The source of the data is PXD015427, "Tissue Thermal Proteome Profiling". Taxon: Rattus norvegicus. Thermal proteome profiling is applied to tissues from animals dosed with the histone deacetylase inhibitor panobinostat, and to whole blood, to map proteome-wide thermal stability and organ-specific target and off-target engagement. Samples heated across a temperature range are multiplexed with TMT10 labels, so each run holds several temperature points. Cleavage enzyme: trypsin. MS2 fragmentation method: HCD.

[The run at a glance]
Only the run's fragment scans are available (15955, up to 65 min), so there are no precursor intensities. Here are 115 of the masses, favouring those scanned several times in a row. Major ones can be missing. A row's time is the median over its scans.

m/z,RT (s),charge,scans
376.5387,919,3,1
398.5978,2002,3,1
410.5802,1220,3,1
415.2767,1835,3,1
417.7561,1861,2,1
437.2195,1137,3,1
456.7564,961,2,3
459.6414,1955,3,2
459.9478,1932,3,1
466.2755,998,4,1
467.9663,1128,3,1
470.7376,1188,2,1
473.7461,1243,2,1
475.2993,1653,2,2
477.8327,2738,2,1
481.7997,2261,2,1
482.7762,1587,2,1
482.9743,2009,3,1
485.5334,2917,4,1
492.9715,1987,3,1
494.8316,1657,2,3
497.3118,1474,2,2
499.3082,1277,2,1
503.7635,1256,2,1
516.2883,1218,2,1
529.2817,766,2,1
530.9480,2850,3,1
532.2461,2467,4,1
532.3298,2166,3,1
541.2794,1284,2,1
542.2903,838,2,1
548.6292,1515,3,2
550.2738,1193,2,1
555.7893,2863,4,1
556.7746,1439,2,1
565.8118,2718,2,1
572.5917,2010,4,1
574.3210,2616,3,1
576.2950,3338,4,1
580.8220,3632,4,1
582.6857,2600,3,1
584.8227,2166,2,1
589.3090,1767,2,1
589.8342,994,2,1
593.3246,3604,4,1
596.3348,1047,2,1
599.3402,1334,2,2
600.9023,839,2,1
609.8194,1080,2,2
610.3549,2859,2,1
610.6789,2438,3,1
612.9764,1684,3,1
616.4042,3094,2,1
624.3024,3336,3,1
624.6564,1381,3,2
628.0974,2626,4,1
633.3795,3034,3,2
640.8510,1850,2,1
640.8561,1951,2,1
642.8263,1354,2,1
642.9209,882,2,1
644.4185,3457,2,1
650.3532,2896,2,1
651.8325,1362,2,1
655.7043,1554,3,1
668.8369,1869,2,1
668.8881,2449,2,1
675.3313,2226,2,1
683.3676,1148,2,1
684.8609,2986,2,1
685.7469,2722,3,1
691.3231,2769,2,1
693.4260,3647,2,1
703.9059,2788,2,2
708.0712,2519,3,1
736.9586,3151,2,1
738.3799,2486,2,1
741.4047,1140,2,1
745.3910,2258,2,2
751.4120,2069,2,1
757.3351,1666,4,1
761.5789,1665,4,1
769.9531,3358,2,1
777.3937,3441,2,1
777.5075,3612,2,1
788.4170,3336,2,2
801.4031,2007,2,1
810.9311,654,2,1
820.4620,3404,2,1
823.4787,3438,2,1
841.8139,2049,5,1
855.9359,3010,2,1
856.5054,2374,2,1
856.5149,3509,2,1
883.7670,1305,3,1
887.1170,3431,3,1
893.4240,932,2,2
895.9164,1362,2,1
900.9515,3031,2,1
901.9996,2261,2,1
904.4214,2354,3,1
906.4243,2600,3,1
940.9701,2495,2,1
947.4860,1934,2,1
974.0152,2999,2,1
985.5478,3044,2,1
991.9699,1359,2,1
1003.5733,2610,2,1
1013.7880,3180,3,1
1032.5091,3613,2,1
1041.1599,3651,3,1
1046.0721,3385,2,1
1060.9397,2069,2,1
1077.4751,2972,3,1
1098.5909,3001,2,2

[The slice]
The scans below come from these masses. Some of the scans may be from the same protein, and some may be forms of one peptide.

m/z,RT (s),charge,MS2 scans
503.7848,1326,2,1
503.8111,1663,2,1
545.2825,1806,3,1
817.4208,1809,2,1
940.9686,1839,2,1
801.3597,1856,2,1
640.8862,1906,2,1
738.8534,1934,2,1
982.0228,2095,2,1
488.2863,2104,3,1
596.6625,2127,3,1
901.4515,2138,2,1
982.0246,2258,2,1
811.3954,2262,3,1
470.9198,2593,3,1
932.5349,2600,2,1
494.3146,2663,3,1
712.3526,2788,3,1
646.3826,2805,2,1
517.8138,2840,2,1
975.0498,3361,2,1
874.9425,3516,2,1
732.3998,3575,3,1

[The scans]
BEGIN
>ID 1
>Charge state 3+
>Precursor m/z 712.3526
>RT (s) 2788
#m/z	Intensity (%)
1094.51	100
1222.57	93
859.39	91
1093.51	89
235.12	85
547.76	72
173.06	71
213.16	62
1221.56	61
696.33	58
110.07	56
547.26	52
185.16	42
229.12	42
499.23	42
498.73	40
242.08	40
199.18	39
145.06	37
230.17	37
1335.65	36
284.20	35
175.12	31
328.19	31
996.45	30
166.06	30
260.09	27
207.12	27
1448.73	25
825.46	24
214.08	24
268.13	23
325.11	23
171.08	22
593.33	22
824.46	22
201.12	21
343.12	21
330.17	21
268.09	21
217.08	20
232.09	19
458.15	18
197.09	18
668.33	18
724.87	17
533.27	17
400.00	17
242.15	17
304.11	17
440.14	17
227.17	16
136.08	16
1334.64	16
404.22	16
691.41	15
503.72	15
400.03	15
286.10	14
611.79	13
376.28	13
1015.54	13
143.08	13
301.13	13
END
Leading candidate: DGSTDLVLIGAPHYYEQTR
Match probability: 0.99
Next best: none
Interpreted peaks: imm. H (110.07), imm. Y (136.08), a2 (145.06), b2 (173.06), y1 (175.12), a3 (232.09), b3-H2O (242.08), internal IGA (242.15), b3 (260.09), internal LIG (284.20), internal STD-H2O (286.10), internal STD (304.11), internal DLV (328.19), internal TDL (330.17), b4-H2O (343.12), y3 (404.22), b5-H2O (458.15), y7²⁺ (498.73), y7²⁺+i (499.23), y4 (533.27), y8²⁺ (547.26), y5 (696.33), y6 (859.39), y7 (996.45), y8 (1093.51), y8+i (1094.51), y10 (1221.56), y11 (1334.64)

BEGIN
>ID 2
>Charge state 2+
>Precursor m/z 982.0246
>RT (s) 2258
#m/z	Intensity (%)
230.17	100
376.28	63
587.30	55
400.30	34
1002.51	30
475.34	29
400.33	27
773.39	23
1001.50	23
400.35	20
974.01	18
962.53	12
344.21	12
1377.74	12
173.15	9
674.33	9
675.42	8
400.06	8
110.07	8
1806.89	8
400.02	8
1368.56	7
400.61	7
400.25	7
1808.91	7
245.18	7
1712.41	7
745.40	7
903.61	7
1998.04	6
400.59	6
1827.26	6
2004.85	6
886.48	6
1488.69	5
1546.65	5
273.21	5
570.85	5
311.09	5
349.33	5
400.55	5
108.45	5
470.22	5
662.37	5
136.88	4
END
Leading candidate: [TMT6plex]-NQDSVIN[Deamidated]GTEAEVK[TMT6plex]
Match probability: 0.90
Next best: none
Interpreted peaks: cleaved tag (230.17), b1 (344.21), y1 (376.28), y2 (475.34), b3 (587.30), b4 (674.33), y4 (675.42), a5 (745.40), b5 (773.39), b6 (886.48), y7 (962.53), b7 (1001.50), b12 (1488.69)

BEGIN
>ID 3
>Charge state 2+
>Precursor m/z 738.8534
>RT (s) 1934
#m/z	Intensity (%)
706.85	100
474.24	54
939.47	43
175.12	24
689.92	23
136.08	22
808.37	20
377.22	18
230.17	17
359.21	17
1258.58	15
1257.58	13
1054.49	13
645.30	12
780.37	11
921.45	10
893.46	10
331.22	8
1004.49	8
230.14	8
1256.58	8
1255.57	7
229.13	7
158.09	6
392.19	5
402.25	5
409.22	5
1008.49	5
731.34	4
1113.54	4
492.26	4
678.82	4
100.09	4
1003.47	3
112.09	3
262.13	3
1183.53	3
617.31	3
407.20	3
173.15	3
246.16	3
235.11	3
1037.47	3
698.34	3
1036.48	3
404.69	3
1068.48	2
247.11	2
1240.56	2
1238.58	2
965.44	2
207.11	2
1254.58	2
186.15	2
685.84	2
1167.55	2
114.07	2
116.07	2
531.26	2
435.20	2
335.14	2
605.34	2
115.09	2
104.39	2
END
Leading candidate: [TMT6plex]-EN[Deamidated]GNYIM[Oxidation]YAR
Match probability: 0.99
Next best: none
Interpreted peaks: imm. R-NH3 (112.09), imm. Y (136.08), y1-NH3 (158.09), y1 (175.12), y2-NH3 (229.13), cleaved tag (230.17), y2 (246.16), a1 (331.22), internal GNY (335.14), b1 (359.21), y3-NH3 (392.19), y3 (409.22), b2 (474.24), y4-CH4SO (492.26), b3 (531.26), y5-CH4SO (605.34), a4 (617.31), b4 (645.30), prec-CH4SO²⁺ (706.85), a5 (780.37), b5 (808.37), a6 (893.46), b6 (921.45), y8-CH4SO (939.47), y8 (1003.47), b7-CH4SO (1004.49), y9-CH4SO (1054.49), b7 (1068.48), b8-CH4SO (1167.55)

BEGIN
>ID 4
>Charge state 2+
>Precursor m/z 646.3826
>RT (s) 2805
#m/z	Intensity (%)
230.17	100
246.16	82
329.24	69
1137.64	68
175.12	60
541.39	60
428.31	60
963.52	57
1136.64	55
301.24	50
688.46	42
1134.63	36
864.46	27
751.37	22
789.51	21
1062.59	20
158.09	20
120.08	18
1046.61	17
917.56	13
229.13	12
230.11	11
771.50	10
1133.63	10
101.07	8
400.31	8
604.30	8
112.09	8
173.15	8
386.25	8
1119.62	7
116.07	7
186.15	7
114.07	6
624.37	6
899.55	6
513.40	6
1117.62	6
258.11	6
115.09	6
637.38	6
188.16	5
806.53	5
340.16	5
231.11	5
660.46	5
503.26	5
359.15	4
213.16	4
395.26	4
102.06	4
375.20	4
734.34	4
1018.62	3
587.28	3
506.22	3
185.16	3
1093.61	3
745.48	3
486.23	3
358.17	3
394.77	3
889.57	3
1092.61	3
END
Leading candidate: [TMT6plex]-VVIFTQEAR
Match probability: 0.99
Next best: none
Interpreted peaks: imm. Q (101.07), imm. E (102.06), imm. R-NH3 (112.09), imm. F (120.08), y1-NH3 (158.09), y1 (175.12), internal VI-CO (185.16), internal VI (213.16), y2-NH3 (229.13), internal TQ (230.11), cleaved tag (230.17), y2 (246.16), internal QE (258.11), a1 (301.24), b1 (329.24), y3-NH3 (358.17), internal TQE (359.15), y3 (375.20), a2 (400.31), b2 (428.31), y4-NH3 (486.23), y4 (503.26), internal FTQE (506.22), a3 (513.40), b3 (541.39), y5-NH3 (587.28), y5 (604.30), prec-H2O²⁺ (637.38), a4 (660.46), b4 (688.46), y6-NH3 (734.34), y6 (751.37), b5-H2O (771.50), b5 (789.51), y7 (864.46), a6 (889.57), b6-H2O (899.55), b6 (917.56), y8 (963.52), a7 (1018.62), b7 (1046.61)

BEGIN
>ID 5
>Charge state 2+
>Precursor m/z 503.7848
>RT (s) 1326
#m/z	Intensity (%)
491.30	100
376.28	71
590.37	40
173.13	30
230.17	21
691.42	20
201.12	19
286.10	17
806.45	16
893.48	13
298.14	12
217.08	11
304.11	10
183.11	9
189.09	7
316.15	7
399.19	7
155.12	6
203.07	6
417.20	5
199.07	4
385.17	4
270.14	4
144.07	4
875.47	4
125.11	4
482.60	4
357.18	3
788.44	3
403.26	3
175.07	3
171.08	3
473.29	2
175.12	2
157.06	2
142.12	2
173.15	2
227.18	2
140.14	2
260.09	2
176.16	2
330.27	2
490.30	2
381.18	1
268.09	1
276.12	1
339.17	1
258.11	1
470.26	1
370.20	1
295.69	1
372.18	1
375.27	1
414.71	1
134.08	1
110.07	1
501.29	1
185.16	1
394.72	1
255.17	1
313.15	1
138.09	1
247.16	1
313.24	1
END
Leading candidate: LSDTVDK[TMT6plex]
Match probability: 0.99
Next best: none
Interpreted peaks: a2 (173.13), internal SD-CO (175.07), b2-H2O (183.11), internal DT-CO (189.09), internal DT-H2O (199.07), b2 (201.12), internal SD (203.07), internal DT (217.08), cleaved tag (230.17), internal SDT-H2O (286.10), b3-H2O (298.14), internal SDT (304.11), b3 (316.15), y1 (376.28), y5-H2O²⁺ (394.72), b4-H2O (399.19), b4 (417.20), y2-H2O (473.29), y2 (491.30), y3 (590.37), y4 (691.42), y5-H2O (788.44), y5 (806.45), y6-H2O (875.47), y6 (893.48)

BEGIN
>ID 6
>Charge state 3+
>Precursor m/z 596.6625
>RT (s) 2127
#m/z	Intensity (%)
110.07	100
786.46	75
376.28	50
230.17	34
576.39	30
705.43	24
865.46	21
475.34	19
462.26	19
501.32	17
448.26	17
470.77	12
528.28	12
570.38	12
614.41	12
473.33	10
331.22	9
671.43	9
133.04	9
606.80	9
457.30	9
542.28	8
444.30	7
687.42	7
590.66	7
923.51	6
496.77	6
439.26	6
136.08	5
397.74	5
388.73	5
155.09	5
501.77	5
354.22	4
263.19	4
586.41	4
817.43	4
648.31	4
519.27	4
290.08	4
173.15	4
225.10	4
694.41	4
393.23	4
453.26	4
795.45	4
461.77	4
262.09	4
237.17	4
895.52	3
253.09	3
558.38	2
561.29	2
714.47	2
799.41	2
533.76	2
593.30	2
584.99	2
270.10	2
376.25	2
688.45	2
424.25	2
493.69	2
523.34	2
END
Leading candidate: [TMT6plex]-TLGLGDHC[Carbamidomethyl]ETVK[TMT6plex]
Match probability: 0.99
Next best: none
Interpreted peaks: imm. H (110.07), imm. C(cam) (133.04), internal DH-CO (225.10), cleaved tag (230.17), internal DH (253.09), internal C[Carbamidomethyl]E-CO (262.09), internal C[Carbamidomethyl]E (290.08), b1 (331.22), y1 (376.28), b2 (444.30), b7-H2O²⁺ (453.26), b7²⁺ (462.26), a3 (473.33), y2 (475.34), b3 (501.32), y6²⁺ (501.77), b8²⁺ (542.28), y3-H2O (558.38), y3 (576.39), a4 (586.41), prec-H2O³⁺ (590.66), b9²⁺ (606.80), b4 (614.41), b10-H2O²⁺ (648.31), b5 (671.43), y4-H2O (687.42), y4 (705.43), b6 (786.46), y5 (865.46), a7 (895.52), b7 (923.51)

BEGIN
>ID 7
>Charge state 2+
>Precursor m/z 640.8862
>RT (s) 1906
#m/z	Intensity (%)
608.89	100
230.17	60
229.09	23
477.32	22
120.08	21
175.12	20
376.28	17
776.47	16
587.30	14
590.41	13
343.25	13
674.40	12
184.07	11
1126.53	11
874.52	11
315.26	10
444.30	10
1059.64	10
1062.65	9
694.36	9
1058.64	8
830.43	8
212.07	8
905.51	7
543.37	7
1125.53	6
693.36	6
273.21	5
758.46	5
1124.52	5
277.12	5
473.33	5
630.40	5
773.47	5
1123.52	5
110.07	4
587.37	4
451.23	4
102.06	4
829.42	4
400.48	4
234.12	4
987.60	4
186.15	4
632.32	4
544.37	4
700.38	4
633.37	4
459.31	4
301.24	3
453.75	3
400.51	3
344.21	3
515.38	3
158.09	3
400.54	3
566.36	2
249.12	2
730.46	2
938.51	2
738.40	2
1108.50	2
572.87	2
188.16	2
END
Leading candidate: [TMT6plex]-ITVSQM[Oxidation]K[TMT6plex]
Match probability: 0.90
Next best: none
Interpreted peaks: cleaved tag (230.17), a1 (315.26), b1 (343.25), y1 (376.28), b2 (444.30), y2-CH4SO (459.31), a3 (515.38), b3 (543.37), y3-CH4SO (587.37), prec-CH4SO²⁺ (608.89), b4 (630.40), y4-CH4SO (674.40), a5 (730.46), y4 (738.40), b5 (758.46), y5-CH4SO (773.47), y6-CH4SO (874.52), b6 (905.51), y6 (938.51)

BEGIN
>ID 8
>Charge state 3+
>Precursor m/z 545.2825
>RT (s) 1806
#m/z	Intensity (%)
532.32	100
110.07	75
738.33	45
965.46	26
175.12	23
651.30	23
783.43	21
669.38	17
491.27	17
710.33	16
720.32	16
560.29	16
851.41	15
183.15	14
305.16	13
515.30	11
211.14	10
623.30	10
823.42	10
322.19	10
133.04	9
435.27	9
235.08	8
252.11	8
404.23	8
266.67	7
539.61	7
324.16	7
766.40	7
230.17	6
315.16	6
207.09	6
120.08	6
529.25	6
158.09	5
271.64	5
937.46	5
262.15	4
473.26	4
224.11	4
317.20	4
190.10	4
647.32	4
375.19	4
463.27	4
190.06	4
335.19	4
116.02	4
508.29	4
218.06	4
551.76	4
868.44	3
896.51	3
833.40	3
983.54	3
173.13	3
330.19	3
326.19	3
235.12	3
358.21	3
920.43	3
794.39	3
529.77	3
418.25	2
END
Leading candidate: [TMT6plex]-SSSC[Carbamidomethyl]SINHPIFR
Match probability: 0.99
Next best: none
Interpreted peaks: imm. H (110.07), imm. F (120.08), imm. C(cam) (133.04), y1-NH3 (158.09), y1 (175.12), internal PI-CO (183.15), internal PI (211.14), internal NH-CO (224.11), cleaved tag (230.17), internal HP (235.12), internal NH (252.11), y4²⁺ (266.67), y2-NH3 (305.16), b1 (317.20), y2 (322.19), y5²⁺ (335.19), internal PIF (358.21), b2 (404.23), y3-NH3 (418.25), y3 (435.27), a3 (463.27), b3-H2O (473.26), b3 (491.27), y4-NH3 (515.30), y4 (532.32), prec-NH3³⁺ (539.61), b8²⁺ (551.76), a4 (623.30), b4 (651.30), y5 (669.38), a5 (710.33), b5-H2O (720.32), b5 (738.33), y6-NH3 (766.40), y6 (783.43), a6 (823.42), b6-H2O (833.40), b6 (851.41), y7 (896.51), a7 (937.46), b7 (965.46), y8 (983.54)

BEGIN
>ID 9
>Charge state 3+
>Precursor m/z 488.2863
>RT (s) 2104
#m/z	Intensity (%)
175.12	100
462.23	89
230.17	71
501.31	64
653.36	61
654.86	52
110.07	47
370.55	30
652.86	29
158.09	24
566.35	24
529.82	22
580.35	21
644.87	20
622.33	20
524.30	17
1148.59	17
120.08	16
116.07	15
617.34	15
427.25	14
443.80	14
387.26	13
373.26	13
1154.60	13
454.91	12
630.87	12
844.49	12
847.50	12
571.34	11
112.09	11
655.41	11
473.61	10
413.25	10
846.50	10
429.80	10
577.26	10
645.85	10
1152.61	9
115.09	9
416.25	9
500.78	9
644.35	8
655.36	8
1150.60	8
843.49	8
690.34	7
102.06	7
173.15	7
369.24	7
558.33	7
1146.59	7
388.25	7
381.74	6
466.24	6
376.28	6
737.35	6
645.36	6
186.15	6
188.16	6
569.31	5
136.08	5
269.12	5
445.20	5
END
Leading candidate: [TMT6plex]-WK[TMT6plex]IDGTER
Match probability: 0.99
Next best: none
Interpreted peaks: imm. E (102.06), imm. R-NH3 (112.09), y1-NH3 (158.09), y1 (175.12), cleaved tag (230.17), b2²⁺ (387.26), a1 (388.25), b1 (416.25), b3²⁺ (443.80), y4-NH3 (445.20), y4 (462.23), b4²⁺ (501.31), y7²⁺ (524.30), b5²⁺ (529.82), b6-H2O²⁺ (571.34), y5 (577.26), b6²⁺ (580.35), b7²⁺ (644.87), y6 (690.34)

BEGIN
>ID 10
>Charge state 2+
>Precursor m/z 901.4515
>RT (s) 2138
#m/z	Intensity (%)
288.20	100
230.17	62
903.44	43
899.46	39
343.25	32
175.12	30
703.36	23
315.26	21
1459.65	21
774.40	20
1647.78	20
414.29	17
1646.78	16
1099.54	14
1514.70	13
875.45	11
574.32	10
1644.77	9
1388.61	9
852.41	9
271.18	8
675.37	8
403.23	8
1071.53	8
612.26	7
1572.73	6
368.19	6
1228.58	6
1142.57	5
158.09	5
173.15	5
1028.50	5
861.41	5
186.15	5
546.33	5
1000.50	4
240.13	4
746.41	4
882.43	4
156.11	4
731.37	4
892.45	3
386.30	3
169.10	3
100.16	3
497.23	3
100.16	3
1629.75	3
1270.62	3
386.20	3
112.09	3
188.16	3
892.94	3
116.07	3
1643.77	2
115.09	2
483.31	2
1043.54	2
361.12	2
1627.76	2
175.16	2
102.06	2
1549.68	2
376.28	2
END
Leading candidate: [TMT6plex]-LAC[Carbamidomethyl]EAEPAAQEDLR
Match probability: 0.99
Next best: none
Interpreted peaks: imm. E (102.06), imm. R-NH3 (112.09), y1-NH3 (158.09), internal PA (169.10), y1 (175.12), cleaved tag (230.17), internal PAA (240.13), y2-NH3 (271.18), y2 (288.20), a1 (315.26), b1 (343.25), internal AC[Carbamidomethyl]E (361.12), internal PAAQ (368.19), y3-NH3 (386.20), a2 (386.30), y3 (403.23), b2 (414.29), internal PAAQE (497.23), a3 (546.33), b3 (574.32), internal PAAQED (612.26), a4 (675.37), b4 (703.36), y6 (731.37), a5 (746.41), b5 (774.40), a6 (875.45), y8-NH3 (882.43), prec-H2O²⁺ (892.45), prec-NH3²⁺ (892.94), y8 (899.46), b6 (903.44), b7 (1000.50), y9 (1028.50), a8 (1043.54), b8 (1071.53), y10 (1099.54), b9 (1142.57), y11 (1228.58), b10 (1270.62), y12 (1388.61), y13 (1459.65), b12 (1514.70)

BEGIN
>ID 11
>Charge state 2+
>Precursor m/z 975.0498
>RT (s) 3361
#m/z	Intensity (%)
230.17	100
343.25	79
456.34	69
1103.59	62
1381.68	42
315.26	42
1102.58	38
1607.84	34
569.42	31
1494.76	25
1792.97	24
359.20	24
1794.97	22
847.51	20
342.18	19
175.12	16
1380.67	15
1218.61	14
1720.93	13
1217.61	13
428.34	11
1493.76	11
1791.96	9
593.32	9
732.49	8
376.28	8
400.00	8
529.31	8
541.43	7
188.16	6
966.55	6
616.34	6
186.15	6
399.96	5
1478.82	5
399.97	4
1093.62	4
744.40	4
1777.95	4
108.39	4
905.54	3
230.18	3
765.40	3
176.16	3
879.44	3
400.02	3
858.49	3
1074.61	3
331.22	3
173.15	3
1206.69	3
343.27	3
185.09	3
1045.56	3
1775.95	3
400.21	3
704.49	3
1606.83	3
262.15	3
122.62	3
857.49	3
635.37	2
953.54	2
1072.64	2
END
Leading candidate: [TMT6plex]-LLIYDGSTLQSGIPSR
Match probability: 0.99
Next best: none
Interpreted peaks: y1 (175.12), internal PS (185.09), cleaved tag (230.17), y2 (262.15), a1 (315.26), y3-NH3 (342.18), b1 (343.25), y3 (359.20), a2 (428.34), b2 (456.34), y5 (529.31), a3 (541.43), b3 (569.42), y6 (616.34), a4 (704.49), b4 (732.49), y7 (744.40), b5 (847.51), y8 (857.49), y10 (1045.56), b8-H2O (1074.61), y11 (1102.58), y12 (1217.61), y12+i (1218.61), y13 (1380.67), y14 (1493.76), y15 (1606.83)

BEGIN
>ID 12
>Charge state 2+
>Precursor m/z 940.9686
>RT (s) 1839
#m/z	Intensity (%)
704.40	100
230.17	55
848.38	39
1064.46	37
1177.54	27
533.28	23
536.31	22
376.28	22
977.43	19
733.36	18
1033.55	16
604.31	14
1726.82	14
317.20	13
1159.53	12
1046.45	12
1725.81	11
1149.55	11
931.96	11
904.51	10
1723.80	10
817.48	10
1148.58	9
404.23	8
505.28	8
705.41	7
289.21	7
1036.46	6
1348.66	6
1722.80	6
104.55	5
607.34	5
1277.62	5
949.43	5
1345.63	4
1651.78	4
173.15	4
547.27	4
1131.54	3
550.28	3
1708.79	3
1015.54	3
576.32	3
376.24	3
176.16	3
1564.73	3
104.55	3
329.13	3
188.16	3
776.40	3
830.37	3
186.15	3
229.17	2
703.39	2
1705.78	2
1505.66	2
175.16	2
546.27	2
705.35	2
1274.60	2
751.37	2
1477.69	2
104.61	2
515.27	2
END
Leading candidate: [TMT6plex]-SSEAEDESLPAC[Carbamidomethyl]K[TMT6plex]
Match probability: 0.99
Next best: none
Interpreted peaks: cleaved tag (230.17), a1 (289.21), b1 (317.20), internal PAC[Carbamidomethyl] (329.13), a2 (376.24), y1 (376.28), b2 (404.23), a3 (505.28), b3-H2O (515.27), b3 (533.28), y2 (536.31), a4 (576.32), b4 (604.31), y3 (607.34), y4 (704.40), b5 (733.36), y5 (817.48), b6-H2O (830.37), b6 (848.38), y6 (904.51), prec-H2O²⁺ (931.96), a7 (949.43), b7 (977.43), y7-H2O (1015.54), y7 (1033.55), a8 (1036.46), b8-H2O (1046.45), b8 (1064.46), y8 (1148.58), a9 (1149.55), b9-H2O (1159.53), b9 (1177.54), b10 (1274.60), y9 (1277.62), b11 (1345.63), y10 (1348.66), b12 (1505.66), y12 (1564.73)

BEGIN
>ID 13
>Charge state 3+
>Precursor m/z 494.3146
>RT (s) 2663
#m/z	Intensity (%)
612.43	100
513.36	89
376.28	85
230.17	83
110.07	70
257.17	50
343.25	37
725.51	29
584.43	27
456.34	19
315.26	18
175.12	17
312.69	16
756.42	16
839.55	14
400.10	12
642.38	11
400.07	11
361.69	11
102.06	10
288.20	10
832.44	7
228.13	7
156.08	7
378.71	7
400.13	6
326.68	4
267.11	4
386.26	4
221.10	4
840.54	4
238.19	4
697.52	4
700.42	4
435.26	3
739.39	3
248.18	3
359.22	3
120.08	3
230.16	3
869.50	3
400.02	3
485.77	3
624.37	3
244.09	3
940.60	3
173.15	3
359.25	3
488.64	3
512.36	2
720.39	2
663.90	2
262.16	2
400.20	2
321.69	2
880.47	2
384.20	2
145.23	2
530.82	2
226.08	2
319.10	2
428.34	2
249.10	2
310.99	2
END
Leading candidate: [TMT6plex]-IIGVINEHK[TMT6plex]
Match probability: 0.99
Next best: none
Interpreted peaks: imm. E (102.06), imm. H (110.07), internal NE-H2O (226.08), internal IN (228.13), cleaved tag (230.17), internal NE (244.09), internal EH-H2O (249.10), y2²⁺ (257.17), internal EH (267.11), y3-H2O²⁺ (312.69), a1 (315.26), y3²⁺ (321.69), b1 (343.25), y1-NH3 (359.25), y1 (376.28), y4²⁺ (378.71), a2 (428.34), y5²⁺ (435.26), b2 (456.34), prec-NH3³⁺ (488.64), b3 (513.36), a4 (584.43), b4 (612.43), y3-H2O (624.37), y3 (642.38), a5 (697.52), b5 (725.51), y4-NH3 (739.39), y4 (756.42), b6 (839.55), y5 (869.50)

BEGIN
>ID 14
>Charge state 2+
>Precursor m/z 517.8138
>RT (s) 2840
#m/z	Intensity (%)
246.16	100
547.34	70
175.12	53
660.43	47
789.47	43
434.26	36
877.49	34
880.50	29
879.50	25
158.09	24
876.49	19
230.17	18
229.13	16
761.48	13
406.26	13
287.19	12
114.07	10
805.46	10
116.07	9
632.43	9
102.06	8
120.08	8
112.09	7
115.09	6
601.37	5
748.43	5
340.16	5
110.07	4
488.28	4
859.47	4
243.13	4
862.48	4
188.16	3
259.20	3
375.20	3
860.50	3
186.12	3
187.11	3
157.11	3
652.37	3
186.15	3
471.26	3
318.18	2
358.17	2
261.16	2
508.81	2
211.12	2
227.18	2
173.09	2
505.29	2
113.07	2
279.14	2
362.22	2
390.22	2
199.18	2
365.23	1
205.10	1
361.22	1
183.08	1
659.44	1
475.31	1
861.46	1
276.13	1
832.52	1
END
Leading candidate: [TMT6plex]-GFLLEAR
Match probability: 0.99
Next best: none
Interpreted peaks: imm. E (102.06), imm. R-NH3 (112.09), imm. F (120.08), y1-H2O (157.11), y1-NH3 (158.09), y1 (175.12), internal LL-CO (199.18), internal LL (227.18), y2-NH3 (229.13), cleaved tag (230.17), internal LE (243.13), y2 (246.16), a1 (259.20), internal FL (261.16), b1 (287.19), y3-NH3 (358.17), y3 (375.20), a2 (406.26), b2 (434.26), y4-NH3 (471.26), y4 (488.28), prec-H2O²⁺ (508.81), b3 (547.34), y5 (601.37), a4 (632.43), b4 (660.43), y6 (748.43), a5 (761.48), b5 (789.47), a6 (832.52), b6 (860.50)

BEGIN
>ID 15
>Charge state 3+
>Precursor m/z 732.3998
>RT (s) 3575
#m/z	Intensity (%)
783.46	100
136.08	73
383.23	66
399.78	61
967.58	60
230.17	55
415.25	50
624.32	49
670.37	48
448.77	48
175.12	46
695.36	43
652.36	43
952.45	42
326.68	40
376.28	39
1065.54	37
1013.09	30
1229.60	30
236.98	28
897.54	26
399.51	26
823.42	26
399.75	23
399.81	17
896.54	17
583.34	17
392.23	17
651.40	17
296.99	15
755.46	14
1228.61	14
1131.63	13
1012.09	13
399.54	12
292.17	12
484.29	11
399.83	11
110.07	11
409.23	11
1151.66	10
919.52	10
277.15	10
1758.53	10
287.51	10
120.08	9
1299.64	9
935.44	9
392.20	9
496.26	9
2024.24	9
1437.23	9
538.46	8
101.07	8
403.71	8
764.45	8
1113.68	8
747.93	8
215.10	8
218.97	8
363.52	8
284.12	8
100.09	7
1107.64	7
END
Leading candidate: [TMT6plex]-GQPASLLAYLEQAGASPHR
Match probability: 0.99
Next best: none
Interpreted peaks: imm. Q (101.07), imm. H (110.07), imm. Y (136.08), y1 (175.12), cleaved tag (230.17), internal YL (277.15), y3-NH3 (392.20), y3 (409.23), b2 (415.25), y4 (496.26), b4 (583.34), y6 (624.32), b5-H2O (652.36), b5 (670.37), y7 (695.36), a6 (755.46), b6 (783.46), y8 (823.42), b7 (896.54), y9-NH3 (935.44), y9 (952.45), b8 (967.58), y10 (1065.54), y11 (1228.61), y12 (1299.64)

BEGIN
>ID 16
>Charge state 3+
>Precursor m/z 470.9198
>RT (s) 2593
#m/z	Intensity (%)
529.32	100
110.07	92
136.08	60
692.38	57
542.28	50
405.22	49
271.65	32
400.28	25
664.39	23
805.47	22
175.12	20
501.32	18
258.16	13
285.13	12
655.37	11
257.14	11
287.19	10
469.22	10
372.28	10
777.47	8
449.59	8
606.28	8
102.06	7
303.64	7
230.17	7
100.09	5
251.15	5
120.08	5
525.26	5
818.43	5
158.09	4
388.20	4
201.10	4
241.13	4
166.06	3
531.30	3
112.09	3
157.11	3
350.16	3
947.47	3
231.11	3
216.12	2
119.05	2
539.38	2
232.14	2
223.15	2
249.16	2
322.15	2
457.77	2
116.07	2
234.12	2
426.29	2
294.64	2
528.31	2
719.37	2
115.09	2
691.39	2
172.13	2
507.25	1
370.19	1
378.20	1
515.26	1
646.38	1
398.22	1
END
Leading candidate: [TMT6plex]-GLEYLHFM[Oxidation]R
Match probability: 0.99
Next best: none
Interpreted peaks: imm. E (102.06), imm. H (110.07), imm. R-NH3 (112.09), imm. F (120.08), imm. Y (136.08), y1-H2O (157.11), y1-NH3 (158.09), y1 (175.12), internal LH-CO (223.15), cleaved tag (230.17), internal LH (251.15), internal HF-CO (257.14), y2-CH4SO (258.16), y4-CH4SO²⁺ (271.65), internal HF (285.13), b1 (287.19), y4²⁺ (303.64), y2 (322.15), a2 (372.28), internal LHF (398.22), b2 (400.28), y3-CH4SO (405.22), prec-CH4SO³⁺ (449.59), y3 (469.22), a3 (501.32), b3 (529.32), y4-CH4SO (542.28), y4 (606.28), y5-CH4SO (655.37), a4 (664.39), b4 (692.38), y5 (719.37), a5 (777.47), b5 (805.47), y6-CH4SO (818.43), y7-CH4SO (947.47)

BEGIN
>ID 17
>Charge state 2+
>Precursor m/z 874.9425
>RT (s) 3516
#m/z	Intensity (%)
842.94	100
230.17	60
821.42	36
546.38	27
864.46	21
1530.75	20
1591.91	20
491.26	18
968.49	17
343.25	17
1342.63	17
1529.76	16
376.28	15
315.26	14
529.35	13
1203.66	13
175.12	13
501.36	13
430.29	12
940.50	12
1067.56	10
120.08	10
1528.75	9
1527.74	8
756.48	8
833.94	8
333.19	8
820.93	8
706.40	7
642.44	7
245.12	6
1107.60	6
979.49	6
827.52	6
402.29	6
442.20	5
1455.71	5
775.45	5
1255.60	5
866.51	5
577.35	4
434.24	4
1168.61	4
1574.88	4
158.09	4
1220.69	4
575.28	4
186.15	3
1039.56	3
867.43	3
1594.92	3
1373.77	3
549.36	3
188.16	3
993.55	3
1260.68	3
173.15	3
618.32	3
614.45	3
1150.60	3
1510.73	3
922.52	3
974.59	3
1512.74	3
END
Leading candidate: [TMT6plex]-LSFEDFVTM[Oxidation]TASR
Match probability: 0.99
Next best: none
Interpreted peaks: imm. F (120.08), y1-NH3 (158.09), y1 (175.12), cleaved tag (230.17), y2-NH3 (245.12), a1 (315.26), y3 (333.19), b1 (343.25), a2 (402.29), b2 (430.29), y4 (434.24), a3 (549.36), b3 (577.35), y6-CH4SO (618.32), b4 (706.40), b5 (821.42), prec-CH4SO²⁺ (842.94), y8-CH4SO (864.46), a6 (940.50), b6 (968.49), y9-CH4SO (979.49), a7 (1039.56), b7 (1067.56), b8-H2O (1150.60), b8 (1168.61), y11-CH4SO (1255.60), y12-CH4SO (1342.63)

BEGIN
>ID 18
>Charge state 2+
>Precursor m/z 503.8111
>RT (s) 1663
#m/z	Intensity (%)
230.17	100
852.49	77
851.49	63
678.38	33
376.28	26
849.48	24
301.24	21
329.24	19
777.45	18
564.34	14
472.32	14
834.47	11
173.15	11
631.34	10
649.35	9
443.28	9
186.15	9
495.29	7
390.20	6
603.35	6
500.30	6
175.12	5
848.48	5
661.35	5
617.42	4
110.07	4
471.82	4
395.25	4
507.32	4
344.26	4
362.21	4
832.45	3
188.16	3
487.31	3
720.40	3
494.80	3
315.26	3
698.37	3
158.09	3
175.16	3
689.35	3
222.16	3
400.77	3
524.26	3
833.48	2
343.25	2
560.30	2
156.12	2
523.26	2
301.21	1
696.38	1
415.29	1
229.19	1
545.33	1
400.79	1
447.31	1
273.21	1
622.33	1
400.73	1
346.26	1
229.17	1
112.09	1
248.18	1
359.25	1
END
Leading candidate: not identified

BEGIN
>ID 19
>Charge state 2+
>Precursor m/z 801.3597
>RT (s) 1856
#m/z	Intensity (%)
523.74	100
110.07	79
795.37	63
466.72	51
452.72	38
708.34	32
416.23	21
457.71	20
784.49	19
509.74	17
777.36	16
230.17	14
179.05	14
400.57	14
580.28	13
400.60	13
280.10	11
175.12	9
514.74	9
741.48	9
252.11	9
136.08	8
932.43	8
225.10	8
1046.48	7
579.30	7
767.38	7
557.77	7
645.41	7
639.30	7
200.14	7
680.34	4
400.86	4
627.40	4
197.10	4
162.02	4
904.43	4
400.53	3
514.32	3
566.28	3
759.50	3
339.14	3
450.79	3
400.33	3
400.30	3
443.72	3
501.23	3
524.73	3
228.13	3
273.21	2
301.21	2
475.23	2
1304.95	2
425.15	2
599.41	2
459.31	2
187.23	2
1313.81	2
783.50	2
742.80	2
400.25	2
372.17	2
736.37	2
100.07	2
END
Leading candidate: [TMT6plex]-ADYESHNLYTC[Carbamidomethyl]
Match probability: 0.99
Next best: none
Interpreted peaks: imm. H (110.07), imm. Y (136.08), y1 (179.05), internal SH-CO (197.10), internal NL-CO (200.14), internal SH (225.10), internal NL (228.13), cleaved tag (230.17), internal HN (252.11), a1 (273.21), y2 (280.10), b1 (301.21), internal SHN (339.14), b2 (416.23), y3-H2O (425.15), b6-H2O²⁺ (457.71), b6²⁺ (466.72), b7-H2O²⁺ (514.74), b7²⁺ (523.74), b3 (579.30), b8²⁺ (580.28), a4 (680.34), b4 (708.34), a5 (767.38), b5-H2O (777.36), b5 (795.37), a6 (904.43), b6 (932.43), b7 (1046.48)

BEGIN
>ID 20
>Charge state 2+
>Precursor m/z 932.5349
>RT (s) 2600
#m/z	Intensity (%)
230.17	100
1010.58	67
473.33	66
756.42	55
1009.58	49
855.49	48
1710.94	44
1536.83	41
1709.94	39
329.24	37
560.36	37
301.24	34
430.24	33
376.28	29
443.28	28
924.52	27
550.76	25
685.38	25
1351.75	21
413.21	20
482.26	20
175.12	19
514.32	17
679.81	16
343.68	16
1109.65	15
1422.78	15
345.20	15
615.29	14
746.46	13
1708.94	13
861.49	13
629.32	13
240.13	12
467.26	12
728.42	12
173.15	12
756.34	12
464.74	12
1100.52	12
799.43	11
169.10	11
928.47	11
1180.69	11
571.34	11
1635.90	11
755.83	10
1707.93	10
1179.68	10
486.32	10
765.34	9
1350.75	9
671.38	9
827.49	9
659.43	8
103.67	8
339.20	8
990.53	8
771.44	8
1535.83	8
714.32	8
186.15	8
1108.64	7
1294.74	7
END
Leading candidate: [TMT6plex]-VNAGNAVPAAVGAIPASR
Match probability: 0.99
Next best: none
Interpreted peaks: y1 (175.12), cleaved tag (230.17), internal PAA (240.13), a1 (301.24), b1 (329.24), internal AVPA (339.20), y4-NH3 (413.21), y4 (430.24), b2 (443.28), internal PAAVGA (467.26), a3 (486.32), b3 (514.32), b4 (571.34), y7 (671.38), b5 (685.38), a6 (728.42), b6 (756.42), a7 (827.49), b7 (855.49), y11 (1009.58), y12 (1108.64), y13 (1179.68), y13+i (1180.69), y15 (1350.75), y17 (1535.83)
Likely co-fragmented peptide: [TMT6plex]-DHFGLEGDEESTM[Oxidation]LEDSVSPK[TMT6plex] (3+, m/z 932.78): y1 (376.28), y2 (473.33), b2 (482.26), y3 (560.36), b3 (629.32), y4 (659.43), y5 (746.46), b5 (799.43), y6 (861.49), b6 (928.47), y7 (990.53), b8 (1100.52)

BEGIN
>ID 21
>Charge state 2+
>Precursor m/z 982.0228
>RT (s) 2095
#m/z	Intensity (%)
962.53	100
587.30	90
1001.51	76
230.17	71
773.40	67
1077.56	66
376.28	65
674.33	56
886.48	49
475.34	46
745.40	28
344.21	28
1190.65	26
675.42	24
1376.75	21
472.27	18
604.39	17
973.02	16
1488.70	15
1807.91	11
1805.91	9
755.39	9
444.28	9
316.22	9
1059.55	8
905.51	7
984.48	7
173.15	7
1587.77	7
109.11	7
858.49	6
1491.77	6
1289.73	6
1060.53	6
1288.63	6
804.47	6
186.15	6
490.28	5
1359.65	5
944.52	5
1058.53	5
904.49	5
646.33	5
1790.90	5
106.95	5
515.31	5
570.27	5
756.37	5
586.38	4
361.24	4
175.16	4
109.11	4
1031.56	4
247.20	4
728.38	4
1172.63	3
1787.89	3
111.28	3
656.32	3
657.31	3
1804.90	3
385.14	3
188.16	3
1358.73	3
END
The same precursor as scan 2, but 3 min earlier. The peaks in common include scan 2's b5, b6, b7, b12, y1, y2, y4 and y7.
Leading candidate: [TMT6plex]-NQDSVIN[Deamidated]GTEAEVK[TMT6plex]
Match probability: 0.99
Next best: none
Interpreted peaks: cleaved tag (230.17), a1 (316.22), b1 (344.21), y1 (376.28), a2 (444.28), b2 (472.27), y2 (475.34), b3-NH3 (570.27), y3-H2O (586.38), b3 (587.30), y3 (604.39), a4 (646.33), b4-H2O (656.32), b4-NH3 (657.31), b4 (674.33), y4 (675.42), a5 (745.40), b5-H2O (755.39), b5-NH3 (756.37), b5 (773.40), y5 (804.47), a6 (858.49), b6 (886.48), y6 (905.51), y7-H2O (944.52), y7 (962.53), prec-H2O²⁺ (973.02), b7-NH3 (984.48), b7 (1001.51), b8 (1058.53), y8-H2O (1059.55), y8-NH3 (1060.53), y8 (1077.56), y9-H2O (1172.63), y9 (1190.65), b10 (1288.63), y11-H2O (1358.73), b11 (1359.65), y11 (1376.75), b12 (1488.70), y12 (1491.77), b13 (1587.77)

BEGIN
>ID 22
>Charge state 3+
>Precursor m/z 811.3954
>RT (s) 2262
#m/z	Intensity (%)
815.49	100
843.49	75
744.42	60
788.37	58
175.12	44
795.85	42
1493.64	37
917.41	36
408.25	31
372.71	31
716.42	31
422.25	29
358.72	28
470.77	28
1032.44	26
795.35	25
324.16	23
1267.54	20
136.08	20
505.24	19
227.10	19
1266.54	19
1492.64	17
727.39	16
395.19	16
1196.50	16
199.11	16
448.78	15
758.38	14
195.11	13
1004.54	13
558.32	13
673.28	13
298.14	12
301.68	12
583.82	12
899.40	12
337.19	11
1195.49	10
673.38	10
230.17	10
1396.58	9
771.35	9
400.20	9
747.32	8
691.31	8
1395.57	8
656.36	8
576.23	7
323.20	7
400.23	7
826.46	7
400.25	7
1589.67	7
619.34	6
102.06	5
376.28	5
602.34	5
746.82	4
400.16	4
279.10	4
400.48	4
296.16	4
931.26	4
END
Leading candidate: [TMT6plex]-RSEAAVPPEAYDEPWSQDR
Match probability: 0.99
Next best: none
Interpreted peaks: imm. E (102.06), imm. Y (136.08), y1 (175.12), internal PP (195.11), internal PE-CO (199.11), internal PE (227.10), cleaved tag (230.17), internal YD (279.10), internal PEA (298.14), b3²⁺ (301.68), internal PPE (324.16), b4²⁺ (337.19), b5²⁺ (372.71), internal PPEA (395.19), y3-H2O (400.20), b6²⁺ (422.25), b7²⁺ (470.77), y4 (505.24), internal PEAYD (576.23), b9²⁺ (583.82), b3 (602.34), b10²⁺ (619.34), b4-NH3 (656.36), internal PPEAYD (673.28), b4 (673.38), y5 (691.31), a5 (716.42), b5-NH3 (727.39), b5 (744.42), y12²⁺ (746.82), b12²⁺ (758.38), y6-NH3 (771.35), y6 (788.37), y13²⁺ (795.35), y13²⁺+i (795.85), a6 (815.49), b6-NH3 (826.46), b6 (843.49), y7-H2O (899.40), y7 (917.41), y8 (1032.44), y9 (1195.49), y10 (1266.54), y10+i (1267.54), y11 (1395.57), y11+i (1396.58), y12 (1492.64), y13 (1589.67)

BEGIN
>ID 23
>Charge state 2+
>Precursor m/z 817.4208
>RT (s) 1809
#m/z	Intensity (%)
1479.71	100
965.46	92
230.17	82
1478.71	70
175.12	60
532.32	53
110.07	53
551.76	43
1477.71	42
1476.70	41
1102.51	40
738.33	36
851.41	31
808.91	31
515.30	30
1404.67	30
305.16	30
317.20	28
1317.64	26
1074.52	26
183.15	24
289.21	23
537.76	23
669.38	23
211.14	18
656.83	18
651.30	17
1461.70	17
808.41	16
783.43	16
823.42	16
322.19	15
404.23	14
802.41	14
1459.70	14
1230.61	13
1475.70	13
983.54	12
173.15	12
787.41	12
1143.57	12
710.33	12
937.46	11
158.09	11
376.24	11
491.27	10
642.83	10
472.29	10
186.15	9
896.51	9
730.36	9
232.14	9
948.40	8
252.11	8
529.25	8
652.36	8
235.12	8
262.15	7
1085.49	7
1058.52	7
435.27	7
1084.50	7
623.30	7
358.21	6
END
The same neutral mass as scan 8, at another charge and at about the same time. The peaks in common include that scan's y1, y2, y3, y4, y5, y6, y7 and y8.
Leading candidate: [TMT6plex]-SSSC[Carbamidomethyl]SINHPIFR
Match probability: 0.99
Next best: none
Interpreted peaks: imm. H (110.07), y1-NH3 (158.09), y1 (175.12), internal PI-CO (183.15), internal PI (211.14), cleaved tag (230.17), internal HP (235.12), internal NH (252.11), a1 (289.21), y2-NH3 (305.16), b1 (317.20), y2 (322.19), internal PIF (358.21), a2 (376.24), b2 (404.23), y3 (435.27), b3 (491.27), y4-NH3 (515.30), y4 (532.32), b8²⁺ (551.76), a4 (623.30), b4 (651.30), y5-NH3 (652.36), b10²⁺ (656.83), y5 (669.38), a5 (710.33), b11²⁺ (730.36), b5 (738.33), y6 (783.43), prec-H2O²⁺ (808.41), prec-NH3²⁺ (808.91), a6 (823.42), b6 (851.41), y7 (896.51), a7 (937.46), b7 (965.46), y8 (983.54), a8 (1074.52), b8-H2O (1084.50), b8-NH3 (1085.49), b8 (1102.51), y9 (1143.57), y10 (1230.61), y11 (1317.64)

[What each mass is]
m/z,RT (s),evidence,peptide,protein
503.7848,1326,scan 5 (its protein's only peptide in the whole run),LSDTVDK[TMT6plex],Ppfia1 (rests on one peptide)
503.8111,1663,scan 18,no label,-
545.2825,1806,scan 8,[TMT6plex]-SSSC[Carbamidomethyl]SINHPIFR,Itgad
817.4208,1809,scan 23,[TMT6plex]-SSSC[Carbamidomethyl]SINHPIFR,Itgad
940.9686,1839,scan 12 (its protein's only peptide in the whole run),[TMT6plex]-SSEAEDESLPAC[Carbamidomethyl]K[TMT6plex],Rpp30 (rests on one peptide)
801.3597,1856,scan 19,[TMT6plex]-ADYESHNLYTC[Carbamidomethyl],Ig-like domain-containing protein (B2RZB2)
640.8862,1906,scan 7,[TMT6plex]-ITVSQM[Oxidation]K[TMT6plex],Frrs1
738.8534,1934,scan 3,[TMT6plex]-EN[Deamidated]GNYIM[Oxidation]YAR,Adam10
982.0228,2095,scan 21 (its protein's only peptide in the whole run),[TMT6plex]-NQDSVIN[Deamidated]GTEAEVK[TMT6plex],Strn (rests on one peptide)
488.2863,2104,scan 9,[TMT6plex]-WK[TMT6plex]IDGTER,Ig-like domain-containing protein (B2RZB2)
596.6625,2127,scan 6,[TMT6plex]-TLGLGDHC[Carbamidomethyl]ETVK[TMT6plex],Itgad
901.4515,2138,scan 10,[TMT6plex]-LAC[Carbamidomethyl]EAEPAAQEDLR,Itgad
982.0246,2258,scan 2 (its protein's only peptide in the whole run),[TMT6plex]-NQDSVIN[Deamidated]GTEAEVK[TMT6plex],Strn (rests on one peptide)
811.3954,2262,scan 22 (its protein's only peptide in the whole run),[TMT6plex]-RSEAAVPPEAYDEPWSQDR,Trafd1 (rests on one peptide)
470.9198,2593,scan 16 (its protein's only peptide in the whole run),[TMT6plex]-GLEYLHFM[Oxidation]R,Stk3 (rests on one peptide)
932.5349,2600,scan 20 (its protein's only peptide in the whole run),[TMT6plex]-VNAGNAVPAAVGAIPASR,Ears2 (rests on one peptide)
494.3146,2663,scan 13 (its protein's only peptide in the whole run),[TMT6plex]-IIGVINEHK[TMT6plex],Dhx29 (rests on one peptide)
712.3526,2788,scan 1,DGSTDLVLIGAPHYYEQTR,Itgad
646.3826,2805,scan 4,[TMT6plex]-VVIFTQEAR,Itgad
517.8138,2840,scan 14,[TMT6plex]-GFLLEAR,Frrs1
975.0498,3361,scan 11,[TMT6plex]-LLIYDGSTLQSGIPSR,a variant or close relative of Ig-like domain-containing protein (B2RZB2)
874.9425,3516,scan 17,[TMT6plex]-LSFEDFVTM[Oxidation]TASR,Pef1
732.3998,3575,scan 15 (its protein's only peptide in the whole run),[TMT6plex]-GQPASLLAYLEQAGASPHR,Vps18 (rests on one peptide)

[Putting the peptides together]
- Scans 1, 4, 6, 8, 10 and 23: 5 peptides of Integrin alpha-D (Itgad, Q9QYE7). These scans cover residues 434-442, 471-489, 704-715 and 843-868 of its 1161 residues.
- Scans 7 and 14: 2 peptides of Ferric-chelate reductase 1 (Frrs1, A0A8I6A9S0). These scans cover residues 73-79 and 97-103 of its 614 residues.
- Scans 9, 11 and 19: 3 peptides of Ig-like domain-containing protein (B2RZB2) or of its close relatives.